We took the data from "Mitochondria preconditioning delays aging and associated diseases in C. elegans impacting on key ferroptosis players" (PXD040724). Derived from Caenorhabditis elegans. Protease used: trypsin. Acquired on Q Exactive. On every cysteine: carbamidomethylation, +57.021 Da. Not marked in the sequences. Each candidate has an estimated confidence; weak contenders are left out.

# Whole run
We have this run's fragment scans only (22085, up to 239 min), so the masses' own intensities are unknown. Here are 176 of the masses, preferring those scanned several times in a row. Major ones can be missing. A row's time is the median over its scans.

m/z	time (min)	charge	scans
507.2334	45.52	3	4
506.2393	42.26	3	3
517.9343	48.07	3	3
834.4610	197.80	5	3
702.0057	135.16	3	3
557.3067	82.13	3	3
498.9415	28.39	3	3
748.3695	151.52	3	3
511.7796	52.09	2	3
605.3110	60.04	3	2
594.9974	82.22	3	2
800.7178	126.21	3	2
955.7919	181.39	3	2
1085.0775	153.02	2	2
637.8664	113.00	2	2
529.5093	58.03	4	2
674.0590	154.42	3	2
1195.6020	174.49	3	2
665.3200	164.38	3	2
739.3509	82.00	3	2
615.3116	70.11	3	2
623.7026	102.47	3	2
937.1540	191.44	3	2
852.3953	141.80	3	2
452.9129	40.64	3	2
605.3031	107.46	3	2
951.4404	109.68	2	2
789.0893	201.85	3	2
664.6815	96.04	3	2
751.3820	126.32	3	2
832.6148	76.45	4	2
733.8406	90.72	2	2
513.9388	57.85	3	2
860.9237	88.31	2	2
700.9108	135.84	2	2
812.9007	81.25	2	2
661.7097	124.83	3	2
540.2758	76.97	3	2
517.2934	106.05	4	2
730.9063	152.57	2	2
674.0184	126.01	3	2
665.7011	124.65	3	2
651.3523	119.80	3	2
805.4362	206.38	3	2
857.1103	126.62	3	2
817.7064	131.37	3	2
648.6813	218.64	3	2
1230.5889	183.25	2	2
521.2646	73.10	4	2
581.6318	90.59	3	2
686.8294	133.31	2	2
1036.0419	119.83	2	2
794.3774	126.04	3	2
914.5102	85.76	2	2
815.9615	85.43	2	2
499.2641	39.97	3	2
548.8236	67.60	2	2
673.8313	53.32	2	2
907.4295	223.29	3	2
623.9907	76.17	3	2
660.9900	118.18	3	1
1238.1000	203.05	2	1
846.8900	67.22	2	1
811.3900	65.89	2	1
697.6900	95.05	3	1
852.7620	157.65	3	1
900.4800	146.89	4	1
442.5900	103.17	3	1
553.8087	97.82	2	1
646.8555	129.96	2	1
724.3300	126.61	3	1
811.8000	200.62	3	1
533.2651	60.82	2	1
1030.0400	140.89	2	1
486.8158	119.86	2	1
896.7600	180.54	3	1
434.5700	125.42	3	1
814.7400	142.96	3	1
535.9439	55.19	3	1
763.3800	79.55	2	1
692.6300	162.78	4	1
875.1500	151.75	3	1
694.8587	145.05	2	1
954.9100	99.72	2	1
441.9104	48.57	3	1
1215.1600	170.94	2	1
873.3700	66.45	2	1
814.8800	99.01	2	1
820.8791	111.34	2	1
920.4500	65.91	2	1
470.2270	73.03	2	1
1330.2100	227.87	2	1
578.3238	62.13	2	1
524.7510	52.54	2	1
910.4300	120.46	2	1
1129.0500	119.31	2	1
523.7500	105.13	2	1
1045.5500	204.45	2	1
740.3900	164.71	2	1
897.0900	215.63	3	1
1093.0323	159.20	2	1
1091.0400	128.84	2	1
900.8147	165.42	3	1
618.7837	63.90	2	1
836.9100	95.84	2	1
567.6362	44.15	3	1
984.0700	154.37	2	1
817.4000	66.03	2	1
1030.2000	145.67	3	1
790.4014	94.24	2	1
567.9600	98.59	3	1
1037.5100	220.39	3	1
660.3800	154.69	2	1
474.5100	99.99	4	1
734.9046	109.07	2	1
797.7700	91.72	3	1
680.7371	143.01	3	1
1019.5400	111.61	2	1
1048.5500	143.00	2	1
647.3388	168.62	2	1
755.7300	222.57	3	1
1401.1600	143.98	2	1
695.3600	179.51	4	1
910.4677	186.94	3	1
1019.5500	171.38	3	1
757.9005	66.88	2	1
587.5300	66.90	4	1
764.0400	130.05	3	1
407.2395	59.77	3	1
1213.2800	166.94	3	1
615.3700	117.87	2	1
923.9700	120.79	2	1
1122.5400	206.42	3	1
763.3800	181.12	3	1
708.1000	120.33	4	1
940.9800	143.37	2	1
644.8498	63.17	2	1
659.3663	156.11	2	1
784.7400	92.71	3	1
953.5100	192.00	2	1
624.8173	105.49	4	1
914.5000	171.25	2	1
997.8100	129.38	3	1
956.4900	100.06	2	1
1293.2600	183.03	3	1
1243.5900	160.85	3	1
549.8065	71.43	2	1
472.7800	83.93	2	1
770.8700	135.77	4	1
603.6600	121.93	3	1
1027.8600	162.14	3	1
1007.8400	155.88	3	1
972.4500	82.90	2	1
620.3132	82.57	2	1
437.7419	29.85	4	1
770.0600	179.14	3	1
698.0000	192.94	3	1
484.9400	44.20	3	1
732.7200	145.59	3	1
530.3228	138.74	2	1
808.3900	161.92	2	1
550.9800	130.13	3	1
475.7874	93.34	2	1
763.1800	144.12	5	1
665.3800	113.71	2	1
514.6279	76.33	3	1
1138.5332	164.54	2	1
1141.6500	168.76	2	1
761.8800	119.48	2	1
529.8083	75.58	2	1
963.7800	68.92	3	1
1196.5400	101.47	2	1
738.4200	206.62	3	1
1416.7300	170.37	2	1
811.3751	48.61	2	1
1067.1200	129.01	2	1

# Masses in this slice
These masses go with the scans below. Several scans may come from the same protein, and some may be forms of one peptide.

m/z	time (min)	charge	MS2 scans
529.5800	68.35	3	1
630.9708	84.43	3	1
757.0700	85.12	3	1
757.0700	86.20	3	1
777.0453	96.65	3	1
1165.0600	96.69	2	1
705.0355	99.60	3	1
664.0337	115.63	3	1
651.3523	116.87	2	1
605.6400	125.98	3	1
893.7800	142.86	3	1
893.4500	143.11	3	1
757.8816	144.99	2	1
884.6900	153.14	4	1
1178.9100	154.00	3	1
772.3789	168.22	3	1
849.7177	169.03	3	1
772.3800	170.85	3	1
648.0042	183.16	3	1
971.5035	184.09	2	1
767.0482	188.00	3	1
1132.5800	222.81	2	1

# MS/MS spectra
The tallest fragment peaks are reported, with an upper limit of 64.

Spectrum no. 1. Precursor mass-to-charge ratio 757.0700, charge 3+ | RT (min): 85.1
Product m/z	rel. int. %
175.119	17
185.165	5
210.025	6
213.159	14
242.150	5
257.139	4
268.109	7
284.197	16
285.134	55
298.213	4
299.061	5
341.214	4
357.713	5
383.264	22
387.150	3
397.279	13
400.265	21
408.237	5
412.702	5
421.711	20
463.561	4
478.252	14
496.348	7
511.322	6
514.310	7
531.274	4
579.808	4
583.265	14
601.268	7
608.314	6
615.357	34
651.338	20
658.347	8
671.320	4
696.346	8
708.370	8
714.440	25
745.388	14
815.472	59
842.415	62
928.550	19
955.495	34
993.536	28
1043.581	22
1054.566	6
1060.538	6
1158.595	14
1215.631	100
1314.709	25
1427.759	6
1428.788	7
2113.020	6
Identified fragments:
* 1215.63 = y11
* 842.42 = b8
* 815.47 = y7
* 285.13 = b2
* 955.50 = b9
* 615.36 = y5
* 1314.71 = y12
* 1043.58 = y9
* 400.27 = y3
* 421.71 = b8^2
* 928.55 = y8
* 175.12 = y1
* 478.25 = b9^2
* 213.16 = internal-LV
* 1158.60 = y10
* 583.27 = b6-H2O
* 696.35 = b7-H2O
* 514.31 = y4
* 601.27 = b6
* 1054.57 = b10
* 608.31 = y11^2
* 408.24 = y7^2
* 412.70 = b8-H2O^2
* 357.71 = y6^2
* 242.15 = internal-IQ
* 185.17 = internal-LV-CO
* 341.21 = internal-QLV
* 579.81 = y10^2
* 671.32 = b13^2
* 257.14 = a2
* 387.15 = internal-VGDD
Match: FHGATSIQLVGDDLTVTNPKR - secure
Source protein: Enolase (enol-1, Q27527)

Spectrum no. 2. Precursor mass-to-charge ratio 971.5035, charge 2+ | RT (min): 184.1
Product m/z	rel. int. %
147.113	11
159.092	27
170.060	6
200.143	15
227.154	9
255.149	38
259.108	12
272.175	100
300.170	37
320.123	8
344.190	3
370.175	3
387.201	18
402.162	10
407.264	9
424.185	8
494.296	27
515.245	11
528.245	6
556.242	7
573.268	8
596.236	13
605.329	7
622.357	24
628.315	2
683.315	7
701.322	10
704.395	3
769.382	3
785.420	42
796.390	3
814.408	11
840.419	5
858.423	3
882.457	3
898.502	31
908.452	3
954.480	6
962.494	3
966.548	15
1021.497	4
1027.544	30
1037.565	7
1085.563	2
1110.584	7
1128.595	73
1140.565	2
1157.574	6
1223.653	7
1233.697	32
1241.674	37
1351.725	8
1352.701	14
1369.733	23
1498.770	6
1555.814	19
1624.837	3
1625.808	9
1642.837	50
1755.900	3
Identified fragments:
* 272.18 = a2
* 1128.60 = y9
* 1642.84 = y14
* 785.42 = y6
* 300.17 = b2
* 1241.67 = y10
* 898.50 = y7
* 1027.54 = y8
* 494.30 = y4
* 159.09 = immonium W
* 622.36 = y5
* 1369.73 = y11
* 1555.81 = y13
* 387.20 = b3
* 1352.70 = y11-NH3
* 147.11 = y1
* 814.41 = b7
* 402.16 = internal-SGEQ
* 701.32 = b6
* 1625.81 = y14-NH3
* 407.26 = y3
* 573.27 = b5
* 1351.73 = y11-H2O
* 683.32 = b6-H2O
* 1223.65 = y10-H2O
* 1110.58 = y9-H2O
* 605.33 = y5-NH3
* 1498.77 = y12
* 1157.57 = b10
* 1755.90 = y15
* 796.39 = b7-H2O
* 962.49 = precursor-H2O^2
* 1624.84 = y14-H2O
* 1140.57 = b10-NH3
Match: WLSGEQLTELYQSFIK - secure
Source protein: Enolase (enol-1, Q27527)

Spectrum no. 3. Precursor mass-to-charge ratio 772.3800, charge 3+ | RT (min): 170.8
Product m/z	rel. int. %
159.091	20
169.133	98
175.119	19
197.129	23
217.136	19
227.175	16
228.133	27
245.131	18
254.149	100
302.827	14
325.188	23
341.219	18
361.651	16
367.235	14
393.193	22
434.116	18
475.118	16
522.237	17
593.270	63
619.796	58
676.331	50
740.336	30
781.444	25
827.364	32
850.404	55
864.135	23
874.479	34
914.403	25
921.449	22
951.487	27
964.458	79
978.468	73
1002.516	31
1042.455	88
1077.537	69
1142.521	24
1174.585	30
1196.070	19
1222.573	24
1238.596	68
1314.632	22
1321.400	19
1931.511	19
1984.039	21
Identified fragments:
* 254.15 = internal-PVG
* 169.13 = internal-PV-CO
* 1042.46 = y10
* 964.46 = b8
* 1077.54 = b9
* 1238.60 = y12
* 593.27 = y5
* 619.80 = y12^2
* 850.40 = y8-CH4SO
* 676.33 = y13^2
* 827.36 = y7
* 740.34 = y6
* 1174.59 = b10
* 228.13 = internal-VGA
* 914.40 = y8
* 325.19 = internal-PVGA
* 197.13 = internal-PV
* 393.19 = y3
* 217.14 = internal-MI-CO
* 175.12 = y1
* 245.13 = internal-MI
* 522.24 = y4
* 227.18 = internal-IL
* 367.24 = internal-LPVG
Match: LAMQEFMILPVGASSFAEAM[Oxidation]R - secure
Source protein: Enolase (enol-1, Q27527)

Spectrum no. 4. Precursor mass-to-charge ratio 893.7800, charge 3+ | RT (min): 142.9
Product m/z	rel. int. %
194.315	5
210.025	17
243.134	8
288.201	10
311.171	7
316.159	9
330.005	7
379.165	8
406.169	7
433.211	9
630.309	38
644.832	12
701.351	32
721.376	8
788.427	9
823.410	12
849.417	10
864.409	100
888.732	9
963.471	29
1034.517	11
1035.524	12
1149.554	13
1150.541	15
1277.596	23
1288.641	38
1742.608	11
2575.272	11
Identified fragments:
* 864.41 = y7
* 630.31 = y5
* 1288.64 = b10
* 701.35 = y6
* 963.47 = y8
* 1277.60 = y12
* 1149.55 = y10
* 644.83 = b10^2
* 1035.52 = y9 iso1
* 1034.52 = y9
* 849.42 = b15-H2O^2
* 788.43 = b6
* 243.13 = internal-IE
* 721.38 = b12-NH3^2
* 406.17 = b3
Match: YNQLLRIEEELGADAVYAGHNFR as its M+1 isotope - probable
Source protein: Enolase (enol-1, Q27527)

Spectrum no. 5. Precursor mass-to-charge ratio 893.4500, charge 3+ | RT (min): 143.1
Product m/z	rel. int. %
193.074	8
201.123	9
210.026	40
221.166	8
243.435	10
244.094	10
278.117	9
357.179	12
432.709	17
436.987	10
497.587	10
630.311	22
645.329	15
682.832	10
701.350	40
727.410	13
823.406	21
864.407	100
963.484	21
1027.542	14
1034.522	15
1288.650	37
Identified fragments:
* 864.41 = y7
* 701.35 = y6
* 1288.65 = b10
* 630.31 = y5
* 963.48 = y8
* 432.71 = y7^2
* 1034.52 = y9
* 357.18 = internal-LGAD
* 244.09 = internal-GAD
* 278.12 = b2
Match: YNQLLRIEEELGADAVYAGHNFR - probable
Source protein: Enolase (enol-1, Q27527)

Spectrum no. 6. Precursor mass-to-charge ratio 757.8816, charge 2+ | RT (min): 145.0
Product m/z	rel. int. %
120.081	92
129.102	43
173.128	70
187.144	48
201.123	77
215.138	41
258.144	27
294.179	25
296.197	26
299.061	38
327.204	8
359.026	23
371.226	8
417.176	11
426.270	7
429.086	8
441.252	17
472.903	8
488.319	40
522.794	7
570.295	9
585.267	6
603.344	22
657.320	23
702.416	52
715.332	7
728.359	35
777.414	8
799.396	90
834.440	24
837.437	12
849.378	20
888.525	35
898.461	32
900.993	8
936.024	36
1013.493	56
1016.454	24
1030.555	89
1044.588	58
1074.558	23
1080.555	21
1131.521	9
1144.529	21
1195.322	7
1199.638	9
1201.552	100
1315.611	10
Identified fragments:
* 1201.55 = y11
* 120.08 = immonium F
* 799.40 = y7
* 201.12 = b2
* 173.13 = a2
* 1013.49 = y9
* 129.10 = y1-H2O
* 728.36 = y6
* 898.46 = y8
* 258.14 = internal-SIG
* 296.20 = b3-H2O
* 294.18 = y2
* 657.32 = y5
* 1144.53 = y10
* 441.25 = y3
* 417.18 = internal-IGMD
* 570.30 = y4
* 371.23 = b4
Match: ISIGMDVAASEFFK - secure
Source protein: Enolase (enol-1, Q27527)

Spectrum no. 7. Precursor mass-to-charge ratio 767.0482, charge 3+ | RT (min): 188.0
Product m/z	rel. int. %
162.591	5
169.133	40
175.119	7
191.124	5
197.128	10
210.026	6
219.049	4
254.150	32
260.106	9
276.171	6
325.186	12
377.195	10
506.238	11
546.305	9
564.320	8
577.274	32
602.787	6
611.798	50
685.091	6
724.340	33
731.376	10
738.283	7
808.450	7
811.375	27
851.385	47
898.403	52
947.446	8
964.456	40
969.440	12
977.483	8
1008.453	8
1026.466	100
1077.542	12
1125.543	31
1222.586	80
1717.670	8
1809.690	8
Against scan 3, the neutral mass is about 16.00 Da lighter. Shared peaks include that scan's b8, b9 and y1. Shifted by that mass: that scan's y3 to 377.20, y4 to 506.24, y5 to 577.27, y6 to 724.34, y7 to 811.38.
Identified fragments:
* 1026.47 = y10
* 1222.59 = y12
* 898.40 = y8
* 611.80 = y12^2
* 851.39 = b7
* 169.13 = internal-PV-CO
* 964.46 = b8
* 724.34 = y6
* 577.27 = y5
* 254.15 = internal-PVG
* 1125.54 = y11
* 811.38 = y7
* 969.44 = y9
* 1077.54 = b9
* 325.19 = internal-PVGA
* 506.24 = y4
* 377.20 = y3
* 197.13 = internal-PV
* 260.11 = internal-MQ
* 1008.45 = y10-H2O
* 947.45 = b8-NH3
* 175.12 = y1
* 602.79 = y12-H2O^2
Match: LAMQEFMILPVGASSFAEAMR - secure
Source protein: Enolase (enol-1, Q27527)

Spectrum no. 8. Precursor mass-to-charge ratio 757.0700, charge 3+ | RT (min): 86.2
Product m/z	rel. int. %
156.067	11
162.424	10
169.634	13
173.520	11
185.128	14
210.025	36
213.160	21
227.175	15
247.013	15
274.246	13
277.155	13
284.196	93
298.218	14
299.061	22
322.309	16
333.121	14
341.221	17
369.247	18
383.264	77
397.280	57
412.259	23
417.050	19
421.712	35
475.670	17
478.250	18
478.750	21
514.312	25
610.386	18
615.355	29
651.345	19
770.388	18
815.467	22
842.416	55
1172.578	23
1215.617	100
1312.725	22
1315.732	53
Same precursor as scan 1. Shared peaks include scan 1's b8, b8^2, b9^2, y4, y5, y7 and y11.
Identified fragments:
* 1215.62 = y11
* 842.42 = b8
* 421.71 = b8^2
* 615.36 = y5
* 514.31 = y4
* 815.47 = y7
* 478.75 = b9^2 iso1
* 478.25 = b9^2
Match: FHGATSIQLVGDDLTVTNPKR - probable
Source protein: Enolase (enol-1, Q27527)

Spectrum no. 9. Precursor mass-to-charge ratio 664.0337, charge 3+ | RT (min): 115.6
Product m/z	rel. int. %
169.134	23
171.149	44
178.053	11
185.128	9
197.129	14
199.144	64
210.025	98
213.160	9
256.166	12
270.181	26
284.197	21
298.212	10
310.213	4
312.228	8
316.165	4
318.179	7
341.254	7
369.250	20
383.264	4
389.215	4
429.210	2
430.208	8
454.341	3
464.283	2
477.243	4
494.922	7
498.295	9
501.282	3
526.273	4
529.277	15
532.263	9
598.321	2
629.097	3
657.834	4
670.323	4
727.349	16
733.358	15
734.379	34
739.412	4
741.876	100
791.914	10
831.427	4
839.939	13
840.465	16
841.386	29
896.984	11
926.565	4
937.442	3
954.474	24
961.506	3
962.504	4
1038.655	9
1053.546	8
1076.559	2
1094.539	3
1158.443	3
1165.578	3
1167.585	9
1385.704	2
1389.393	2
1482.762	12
Identified fragments:
* 741.88 = y15^2
* 199.14 = b2
* 171.15 = a2
* 841.39 = y9
* 954.47 = y10
* 169.13 = internal-PV-CO
* 727.35 = y8
* 529.28 = internal-PAFNV
* 733.36 = y15-NH3^2
* 197.13 = internal-PV
* 839.94 = y17^2
* 1482.76 = y15
* 1167.59 = y12
* 213.16 = internal-VL
* 430.21 = internal-PAFN
* 1053.55 = y11
* 312.23 = b3
* 318.18 = y3
* 389.22 = y4
* 657.83 = y13^2
* 831.43 = y17-NH3^2
* 310.21 = internal-VLP
* 526.27 = y5
* 316.17 = internal-PAF
* 670.32 = y7
* 937.44 = y10-NH3
* 1385.70 = y14
Match: VVLPVPAFNVINGGSHAGNK - secure
Source protein: Enolase (enol-1, Q27527)

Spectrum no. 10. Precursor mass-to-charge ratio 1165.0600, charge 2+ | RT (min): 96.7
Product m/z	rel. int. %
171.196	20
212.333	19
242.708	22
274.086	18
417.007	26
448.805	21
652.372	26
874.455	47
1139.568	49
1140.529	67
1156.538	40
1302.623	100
Identified fragments:
* 1302.62 = y11
* 1139.57 = y10
* 874.46 = y7
* 1156.54 = precursor-NH3^2
Match: IEEELGADAVYAGHNFRNPQV - uncertain
Source protein: Enolase (enol-1, Q27527), if the peptide is right

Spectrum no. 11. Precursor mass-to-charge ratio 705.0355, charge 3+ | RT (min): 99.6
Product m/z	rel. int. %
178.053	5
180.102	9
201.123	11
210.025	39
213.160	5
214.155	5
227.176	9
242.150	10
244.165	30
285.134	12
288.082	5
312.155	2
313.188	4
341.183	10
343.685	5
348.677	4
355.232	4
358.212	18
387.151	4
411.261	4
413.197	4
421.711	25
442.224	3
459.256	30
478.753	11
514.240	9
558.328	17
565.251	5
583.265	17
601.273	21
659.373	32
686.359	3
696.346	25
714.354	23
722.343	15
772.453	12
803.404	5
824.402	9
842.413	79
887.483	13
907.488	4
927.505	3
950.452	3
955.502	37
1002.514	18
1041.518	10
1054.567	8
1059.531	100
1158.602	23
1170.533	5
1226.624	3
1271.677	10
Relative to scan 1, the neutral mass is about 156.10 Da lighter. The peaks in common include scan 1's b2, b6, b8, b8^2, b9 and b10. Shifted by that mass: that scan's y3 to 244.17 (y2 here), y4 to 358.21 (y3 here), y5 to 459.26 (y4 here), y7 to 659.37 (y6 here), y8 to 772.45 (y7 here).
Identified fragments:
* 1059.53 = y10
* 842.41 = b8
* 955.50 = b9
* 659.37 = y6
* 459.26 = y4
* 244.17 = y2
* 421.71 = b8^2
* 696.35 = b7-H2O
* 714.35 = b7
* 1158.60 = y11
* 601.27 = b6
* 358.21 = y3
* 1002.51 = y9
* 558.33 = y5
* 583.27 = b6-H2O
* 887.48 = y8
* 285.13 = b2
* 772.45 = y7
* 201.12 = internal-SI
* 1041.52 = y10-H2O
* 341.18 = y3-NH3
* 1271.68 = y12
* 242.15 = internal-IQ
* 514.24 = b5
* 824.40 = b8-H2O
* 1054.57 = b10
* 214.16 = internal-IQ-CO
* 213.16 = internal-LV
* 288.08 = internal-GDD
* 413.20 = b4
* 348.68 = b7-H2O^2
* 355.23 = internal-IQL
* 387.15 = internal-VGDD
* 1226.62 = b12
* 927.51 = a9
* 686.36 = a7
* 442.22 = y4-NH3
Match: FHGATSIQLVGDDLTVTNPK - secure
Source protein: Enolase (enol-1, Q27527)

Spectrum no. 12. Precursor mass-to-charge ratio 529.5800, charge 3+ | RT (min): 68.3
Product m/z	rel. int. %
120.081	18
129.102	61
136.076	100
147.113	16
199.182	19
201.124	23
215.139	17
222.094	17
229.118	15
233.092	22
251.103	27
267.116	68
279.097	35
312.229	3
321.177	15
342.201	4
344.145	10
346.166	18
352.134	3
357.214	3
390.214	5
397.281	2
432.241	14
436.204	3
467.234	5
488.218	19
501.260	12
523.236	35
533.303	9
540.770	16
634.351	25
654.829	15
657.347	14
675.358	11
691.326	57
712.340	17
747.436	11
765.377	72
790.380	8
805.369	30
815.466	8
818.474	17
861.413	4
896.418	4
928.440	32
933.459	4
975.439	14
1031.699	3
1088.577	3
Identified fragments:
* 136.08 = immonium Y
* 129.10 = y1-H2O
* 691.33 = y7
* 279.10 = b2
* 523.24 = y5
* 805.37 = y8
* 251.10 = a2
* 201.12 = internal-DL-CO
* 346.17 = y7^2
* 120.08 = immonium F
* 712.34 = y13^2
* 540.77 = y10^2
* 147.11 = y1
* 654.83 = y12^2
* 229.12 = internal-DL
* 321.18 = y3
* 344.15 = internal-DLD
* 390.21 = internal-FKN
* 467.23 = y9^2
* 933.46 = y9
* 896.42 = b7
* 436.20 = y4
Match: YDLDFKNPASDSSK - secure
Source protein: Enolase (enol-1, Q27527)

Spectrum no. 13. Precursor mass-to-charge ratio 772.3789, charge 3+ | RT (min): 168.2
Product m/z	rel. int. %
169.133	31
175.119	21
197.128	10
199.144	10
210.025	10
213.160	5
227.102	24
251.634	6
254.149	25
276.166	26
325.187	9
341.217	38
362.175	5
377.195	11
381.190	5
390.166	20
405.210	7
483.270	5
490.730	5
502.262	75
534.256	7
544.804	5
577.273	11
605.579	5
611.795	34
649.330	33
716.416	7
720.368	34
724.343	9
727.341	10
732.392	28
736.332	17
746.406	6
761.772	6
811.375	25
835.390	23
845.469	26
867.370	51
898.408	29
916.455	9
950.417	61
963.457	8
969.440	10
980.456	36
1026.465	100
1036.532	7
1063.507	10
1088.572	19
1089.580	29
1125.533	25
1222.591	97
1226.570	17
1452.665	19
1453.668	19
Relative to scan 7, this peptide measures about 15.99 Da heavier. Shared peaks include scan 7's y6, y7, y8, y9, y10, y11, y12 and y12^2. Shifted by that mass: that scan's b7 to 867.37, b8 to 980.46.
Identified fragments:
* 1026.47 = y10
* 1222.59 = y12
* 867.37 = b7
* 980.46 = b8
* 611.80 = y12^2
* 169.13 = internal-PV-CO
* 898.41 = y8
* 254.15 = internal-PVG
* 811.38 = y7
* 1125.53 = y11
* 175.12 = y1
* 736.33 = b6
* 377.20 = y3
* 577.27 = y5
* 969.44 = y9
* 197.13 = internal-PV
* 325.19 = internal-PVGA
* 724.34 = y6
* 916.46 = b8-CH4SO
Match: LAM[Oxidation]QEFMILPVGASSFAEAMR - probable
Source protein: Enolase (enol-1, Q27527)

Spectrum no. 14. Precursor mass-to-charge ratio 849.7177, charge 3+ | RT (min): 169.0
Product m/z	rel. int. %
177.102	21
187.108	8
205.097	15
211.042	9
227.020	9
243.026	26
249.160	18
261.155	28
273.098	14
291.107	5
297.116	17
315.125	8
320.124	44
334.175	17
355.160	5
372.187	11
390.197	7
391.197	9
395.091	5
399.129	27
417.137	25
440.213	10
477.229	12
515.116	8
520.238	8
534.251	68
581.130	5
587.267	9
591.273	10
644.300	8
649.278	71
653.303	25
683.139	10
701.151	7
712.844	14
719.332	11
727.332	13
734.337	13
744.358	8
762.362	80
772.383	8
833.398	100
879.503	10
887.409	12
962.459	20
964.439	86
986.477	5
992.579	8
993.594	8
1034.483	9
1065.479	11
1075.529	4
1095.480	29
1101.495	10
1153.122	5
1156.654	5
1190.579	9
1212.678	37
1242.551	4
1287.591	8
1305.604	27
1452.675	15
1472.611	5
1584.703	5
Identified fragments:
* 833.40 = y8
* 964.44 = y9
* 762.36 = y7
* 649.28 = y6
* 534.25 = y5
* 320.12 = b3
* 1095.48 = y10
* 261.16 = y2
* 1305.60 = b12
* 653.30 = b12^2
* 177.10 = a2
* 962.46 = b9
* 1452.68 = b13
* 205.10 = b2
* 477.23 = y4
* 372.19 = y3-H2O
* 719.33 = b7
* 591.27 = b6
* 587.27 = b11-NH3^2
* 1190.58 = b11
* 520.24 = b5
* 1287.59 = b12-H2O
* 744.36 = y7-H2O
* 644.30 = b12-H2O^2
* 390.20 = y3
* 1472.61 = y13
* 1242.55 = y11
* 1075.53 = b10
Match: GFDVTAQKDIDDFMMALDGSENK - secure
Source protein: Enolase (enol-1, Q27527)

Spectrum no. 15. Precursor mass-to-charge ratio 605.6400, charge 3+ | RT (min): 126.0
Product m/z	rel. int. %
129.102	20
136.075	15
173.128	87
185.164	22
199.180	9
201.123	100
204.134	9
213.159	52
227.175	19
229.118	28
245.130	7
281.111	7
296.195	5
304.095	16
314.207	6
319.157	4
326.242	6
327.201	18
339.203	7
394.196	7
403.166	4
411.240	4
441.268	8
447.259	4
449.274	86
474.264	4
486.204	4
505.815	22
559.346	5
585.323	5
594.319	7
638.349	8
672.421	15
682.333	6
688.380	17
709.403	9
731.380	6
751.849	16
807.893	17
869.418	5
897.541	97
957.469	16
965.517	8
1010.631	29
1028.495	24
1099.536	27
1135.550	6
Relative to scan 6, this peptide measures about 300.15 Da heavier. The peaks in common include that scan's b2. Shifted by that mass: that scan's y2 to 594.32 (y5 here), y5 to 957.47 (y8 here), y6 to 1028.50 (y9 here), y7 to 1099.54 (y10 here).
Identified fragments:
* 201.12 = b2
* 173.13 = a2
* 1099.54 = y10
* 1028.50 = y9
* 129.10 = y1-H2O
* 807.89 = y15^2
* 957.47 = y8
* 304.10 = internal-GMD
* 204.13 = y2
* 594.32 = y5
* 314.21 = b3
* 296.20 = b3-H2O
* 403.17 = internal-GMDV
* 447.26 = y4
* 319.16 = y3
Match: ISIGMDVAASEFFKDGK - secure
Source protein: Enolase (enol-1, Q27527)

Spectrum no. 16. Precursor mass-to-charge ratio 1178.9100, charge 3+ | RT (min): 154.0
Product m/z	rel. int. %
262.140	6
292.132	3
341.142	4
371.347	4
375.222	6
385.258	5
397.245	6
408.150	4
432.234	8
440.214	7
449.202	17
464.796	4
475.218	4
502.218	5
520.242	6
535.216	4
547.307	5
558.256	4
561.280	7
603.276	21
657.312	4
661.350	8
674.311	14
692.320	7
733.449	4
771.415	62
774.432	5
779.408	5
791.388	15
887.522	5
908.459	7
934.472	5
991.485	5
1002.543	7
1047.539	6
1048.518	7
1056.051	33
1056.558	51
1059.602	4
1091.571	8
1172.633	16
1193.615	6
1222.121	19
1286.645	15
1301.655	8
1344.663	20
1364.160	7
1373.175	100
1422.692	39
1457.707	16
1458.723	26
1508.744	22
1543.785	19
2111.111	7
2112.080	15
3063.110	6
Identified fragments:
* 1056.56 = y19^2 iso1
* 1056.05 = y19^2
* 603.28 = b6-H2O
* 1222.12 = y23^2
* 1543.79 = y30^2
* 449.20 = b4
* 1172.63 = y11
* 1457.71 = y28^2
* 791.39 = b8
* 1286.65 = y24^2
* 674.31 = b7-H2O
* 661.35 = y6
* 1091.57 = y20^2
* 1364.16 = y26-NH3^2
* 2111.11 = y19
* 1002.54 = y9
* 692.32 = b7
* 262.14 = y2
* 1047.54 = y19-NH3^2
* 375.22 = y3
* 520.24 = b5
* 1193.62 = y22^2
* 887.52 = y8
* 547.31 = y5
* 774.43 = y7
Match: YGLDATAVGDEGGFAPNIQDNKEGLDLLNTAIDK - secure
Source protein: Enolase (enol-1, Q27527)

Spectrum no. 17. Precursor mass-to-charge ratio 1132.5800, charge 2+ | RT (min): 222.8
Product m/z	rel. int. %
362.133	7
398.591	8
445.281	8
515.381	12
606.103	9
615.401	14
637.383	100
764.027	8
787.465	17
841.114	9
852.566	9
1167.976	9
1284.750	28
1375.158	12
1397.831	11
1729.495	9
Identified fragments:
* 1284.75 = y13
* 787.47 = y8
* 1397.83 = y14
* 445.28 = y4
Match: SGETEDTFIADLVVGLATGQIK - uncertain
Source protein: Enolase (enol-1, Q27527), if the peptide is right

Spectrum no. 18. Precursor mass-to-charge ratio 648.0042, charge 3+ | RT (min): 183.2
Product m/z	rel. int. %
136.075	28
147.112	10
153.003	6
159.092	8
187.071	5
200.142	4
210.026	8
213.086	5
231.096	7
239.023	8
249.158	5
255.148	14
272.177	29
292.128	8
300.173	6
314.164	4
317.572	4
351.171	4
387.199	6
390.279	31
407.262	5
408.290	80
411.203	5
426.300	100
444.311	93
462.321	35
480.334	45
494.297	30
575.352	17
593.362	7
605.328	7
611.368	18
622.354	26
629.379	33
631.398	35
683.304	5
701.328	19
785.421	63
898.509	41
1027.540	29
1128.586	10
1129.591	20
Same neutral mass as scan 2, at another charge. The peaks in common include that scan's y1, y3, y4, y5, y6, y7, y8 and y9.
Identified fragments:
* 785.42 = y6
* 898.51 = y7
* 494.30 = y4
* 1027.54 = y8
* 272.18 = a2
* 136.08 = immonium Y
* 622.35 = y5
* 701.33 = b6
* 147.11 = y1
* 1128.59 = y9
* 159.09 = immonium W
* 605.33 = y5-NH3
* 300.17 = b2
* 387.20 = b3
* 683.30 = b6-H2O
* 407.26 = y3
Match: WLSGEQLTELYQSFIK - secure
Source protein: Enolase (enol-1, Q27527)

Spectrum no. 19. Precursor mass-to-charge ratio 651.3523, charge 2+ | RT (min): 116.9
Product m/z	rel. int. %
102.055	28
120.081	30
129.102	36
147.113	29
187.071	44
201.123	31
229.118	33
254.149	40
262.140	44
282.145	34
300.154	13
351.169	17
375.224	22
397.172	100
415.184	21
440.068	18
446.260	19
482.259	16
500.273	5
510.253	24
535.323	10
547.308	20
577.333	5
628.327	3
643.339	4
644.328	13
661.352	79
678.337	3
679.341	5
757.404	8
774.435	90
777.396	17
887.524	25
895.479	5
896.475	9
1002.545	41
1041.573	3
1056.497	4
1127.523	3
Relative to scan 16, the neutral mass is about 2233.02 Da lighter. Recurring here: that scan's y2, y3, y5, y6, y7, y8 and y9.
Identified fragments:
* 397.17 = b4-H2O
* 774.44 = y7
* 661.35 = y6
* 262.14 = y2
* 187.07 = b2
* 1002.55 = y9
* 129.10 = y1-H2O
* 282.15 = b3-H2O
* 229.12 = internal-LD
* 201.12 = internal-LD-CO
* 147.11 = y1
* 102.06 = a1
* 887.52 = y8
* 510.25 = b5-H2O
* 375.22 = y3
* 415.18 = b4
* 547.31 = y5
* 446.26 = y4
* 644.33 = y6-NH3
* 300.15 = b3
* 757.40 = y7-NH3
* 643.34 = y6-H2O
Match: EGLDLLNTAIDK - secure
Source protein: Enolase (enol-1, Q27527)

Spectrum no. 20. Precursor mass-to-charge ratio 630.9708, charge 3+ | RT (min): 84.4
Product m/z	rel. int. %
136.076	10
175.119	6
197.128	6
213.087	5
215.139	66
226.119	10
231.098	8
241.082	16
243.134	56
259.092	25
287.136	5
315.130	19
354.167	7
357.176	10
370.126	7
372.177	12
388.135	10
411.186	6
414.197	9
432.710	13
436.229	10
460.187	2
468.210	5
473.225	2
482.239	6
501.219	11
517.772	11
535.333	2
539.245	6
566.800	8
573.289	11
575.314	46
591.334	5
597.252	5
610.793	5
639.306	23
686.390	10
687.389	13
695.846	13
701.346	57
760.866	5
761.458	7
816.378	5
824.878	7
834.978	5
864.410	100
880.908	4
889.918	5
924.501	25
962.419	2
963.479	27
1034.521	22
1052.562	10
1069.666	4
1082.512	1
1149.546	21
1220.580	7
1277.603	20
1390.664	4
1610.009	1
Against scan 5, this peptide measures about 787.44 Da lighter. Recurring here: scan 5's y6, y7, y7^2, y8 and y9. Shifted by that mass: scan 5's b10 to 501.22 (b4 here).
Identified fragments:
* 864.41 = y7
* 215.14 = a2
* 701.35 = y6
* 243.13 = b2
* 963.48 = y8
* 259.09 = internal-EE
* 639.31 = y12^2
* 1034.52 = y9
* 1149.55 = y10
* 1277.60 = y12
* 315.13 = internal-GADA
* 241.08 = internal-EE-H2O
* 695.85 = y13^2
* 432.71 = y7^2
* 372.18 = b3
* 501.22 = b4
* 573.29 = y4
* 436.23 = y3
* 136.08 = immonium Y
* 357.18 = internal-LGAD
* 388.14 = internal-EEE
* 231.10 = internal-EE-CO
* 370.13 = internal-EEE-H2O
* 354.17 = b3-H2O
* 1220.58 = y11
* 482.24 = y8^2
* 175.12 = y1
* 816.38 = y15-NH3^2
* 610.79 = y11^2
* 473.23 = a4
Match: IEEELGADAVYAGHNFR - secure
Source protein: Enolase (enol-1, Q27527)

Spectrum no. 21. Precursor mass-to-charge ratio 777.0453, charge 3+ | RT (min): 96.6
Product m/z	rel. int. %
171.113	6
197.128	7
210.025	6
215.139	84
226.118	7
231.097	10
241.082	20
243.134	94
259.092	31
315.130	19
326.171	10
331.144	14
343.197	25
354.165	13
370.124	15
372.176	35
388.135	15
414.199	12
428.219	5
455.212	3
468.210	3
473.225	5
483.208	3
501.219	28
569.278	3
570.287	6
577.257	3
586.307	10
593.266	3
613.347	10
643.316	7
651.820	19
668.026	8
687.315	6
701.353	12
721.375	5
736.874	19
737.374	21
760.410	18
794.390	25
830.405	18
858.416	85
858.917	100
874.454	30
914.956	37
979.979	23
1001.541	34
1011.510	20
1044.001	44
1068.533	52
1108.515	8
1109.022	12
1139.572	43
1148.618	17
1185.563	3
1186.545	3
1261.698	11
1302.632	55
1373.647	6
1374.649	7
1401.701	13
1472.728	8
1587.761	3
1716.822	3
Against scan 20, the neutral mass is about 438.22 Da heavier. The peaks in common include that scan's b2, b3 and b4. Moved by the same mass: scan 20's y1 to 613.35 (y5 here), y3 to 874.45 (y7 here), y4 to 1011.51 (y8 here), y6 to 1139.57 (y10 here), y7 to 1302.63 (y11 here).
Identified fragments:
* 858.92 = y16^2 iso1
* 243.13 = b2
* 858.42 = y16^2
* 215.14 = a2
* 1302.63 = y11
* 1068.53 = y9
* 1044.00 = y19^2
* 1139.57 = y10
* 914.96 = y17^2
* 372.18 = b3
* 259.09 = internal-EE
* 874.45 = y7
* 501.22 = b4
* 343.20 = y3
* 794.39 = y14^2
* 737.37 = y13^2 iso1
* 1011.51 = y8
* 241.08 = internal-EE-H2O
* 736.87 = y13^2
* 315.13 = internal-GADA
* 651.82 = y11^2
* 760.41 = y6
* 388.14 = internal-EEE
* 370.12 = internal-EEE-H2O
* 1401.70 = y12
* 354.17 = b3-H2O
* 1109.02 = y20^2 iso1
* 701.35 = y12^2
* 613.35 = y5
* 326.17 = y3-NH3
* 231.10 = internal-EE-CO
* 1472.73 = y13
* 1108.52 = y20^2
* 226.12 = internal-PQ
* 171.11 = internal-LG
* 570.29 = y10^2
* 473.23 = a4
* 1587.76 = y14
* 483.21 = b4-H2O
Match: IEEELGADAVYAGHNFRNPQV - secure
Source protein: Enolase (enol-1, Q27527)

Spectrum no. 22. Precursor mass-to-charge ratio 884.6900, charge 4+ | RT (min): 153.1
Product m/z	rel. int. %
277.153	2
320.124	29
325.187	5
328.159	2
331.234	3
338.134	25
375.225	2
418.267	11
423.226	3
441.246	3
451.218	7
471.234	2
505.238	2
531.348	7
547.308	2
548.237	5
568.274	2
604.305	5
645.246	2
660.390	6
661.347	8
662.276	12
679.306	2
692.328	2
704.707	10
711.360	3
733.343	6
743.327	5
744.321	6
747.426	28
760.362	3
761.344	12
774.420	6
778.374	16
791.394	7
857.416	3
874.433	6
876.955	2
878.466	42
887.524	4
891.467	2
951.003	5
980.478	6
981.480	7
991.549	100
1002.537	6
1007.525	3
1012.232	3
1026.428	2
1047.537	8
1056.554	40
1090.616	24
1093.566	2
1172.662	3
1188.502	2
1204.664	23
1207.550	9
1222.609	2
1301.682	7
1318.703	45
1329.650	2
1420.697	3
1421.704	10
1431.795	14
Identified fragments:
* 1056.55 = y19^2
* 704.71 = y19^3
* 661.35 = y6
* 1047.54 = y19-H2O^2
* 791.39 = b8
* 1301.68 = y12
* 1002.54 = y9
* 951.00 = y17^2
* 887.52 = y8
* 1172.66 = y11
* 1222.61 = y23^2
* 547.31 = y5
* 1188.50 = b13-H2O
* 692.33 = b7
* 375.23 = y3
Match: YGLDATAVGDEGGFAPNIQDN[Deamidated]KEGLDLLNTAIDK - uncertain; alternatively YGLDATAVGDEGGFAPNIQ[Deamidated]DNKEGLDLLNTAIDK - outside chance; alternatively YGLDATAVGDEGGFAPN[Deamidated]IQDNKEGLDLLNTAIDK - outside chance
The fragments leave the site open.
Source protein: Enolase (enol-1, Q27527)

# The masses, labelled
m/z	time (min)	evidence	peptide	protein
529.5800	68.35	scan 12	YDLDFKNPASDSSK	enol-1
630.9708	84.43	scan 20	IEEELGADAVYAGHNFR	enol-1
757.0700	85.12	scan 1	FHGATSIQLVGDDLTVTNPKR	enol-1
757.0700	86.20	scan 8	FHGATSIQLVGDDLTVTNPKR	enol-1
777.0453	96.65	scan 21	IEEELGADAVYAGHNFRNPQV	enol-1
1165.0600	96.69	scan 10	IEEELGADAVYAGHNFRNPQV (uncertain)	enol-1, if the peptide is right
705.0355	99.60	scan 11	FHGATSIQLVGDDLTVTNPK	enol-1
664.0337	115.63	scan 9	VVLPVPAFNVINGGSHAGNK	enol-1
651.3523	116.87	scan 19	EGLDLLNTAIDK	enol-1
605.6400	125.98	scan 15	ISIGMDVAASEFFKDGK	enol-1
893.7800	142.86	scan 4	YNQLLRIEEELGADAVYAGHNFR as its M+1 isotope	enol-1
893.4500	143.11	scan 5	YNQLLRIEEELGADAVYAGHNFR	enol-1
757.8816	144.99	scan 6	ISIGMDVAASEFFK	enol-1
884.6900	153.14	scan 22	YGLDATAVGDEGGFAPNIQDN[Deamidated]KEGLDLLNTAIDK (site uncertain)	enol-1
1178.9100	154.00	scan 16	YGLDATAVGDEGGFAPNIQDNKEGLDLLNTAIDK	enol-1
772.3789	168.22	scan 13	LAM[Oxidation]QEFMILPVGASSFAEAMR	enol-1
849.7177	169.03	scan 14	GFDVTAQKDIDDFMMALDGSENK	enol-1
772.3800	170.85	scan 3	LAMQEFMILPVGASSFAEAM[Oxidation]R	enol-1
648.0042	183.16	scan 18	WLSGEQLTELYQSFIK	enol-1
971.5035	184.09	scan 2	WLSGEQLTELYQSFIK	enol-1
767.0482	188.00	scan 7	LAMQEFMILPVGASSFAEAMR	enol-1
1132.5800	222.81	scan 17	SGETEDTFIADLVVGLATGQIK (uncertain)	enol-1, if the peptide is right

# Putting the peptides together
- Scans 1, 2, 3, 4, 5, 6, 7, 8, 9, 11, 12, 13, 14, 15, 16, 18, 19, 20, 21 and 22: 14 peptides of Enolase (enol-1, Q27527). These scans cover residues 81-103, 143-183, 200-233, 240-286, 308-328 and 408-434 of its 434 residues. Scans 10 and 17 may belong here too.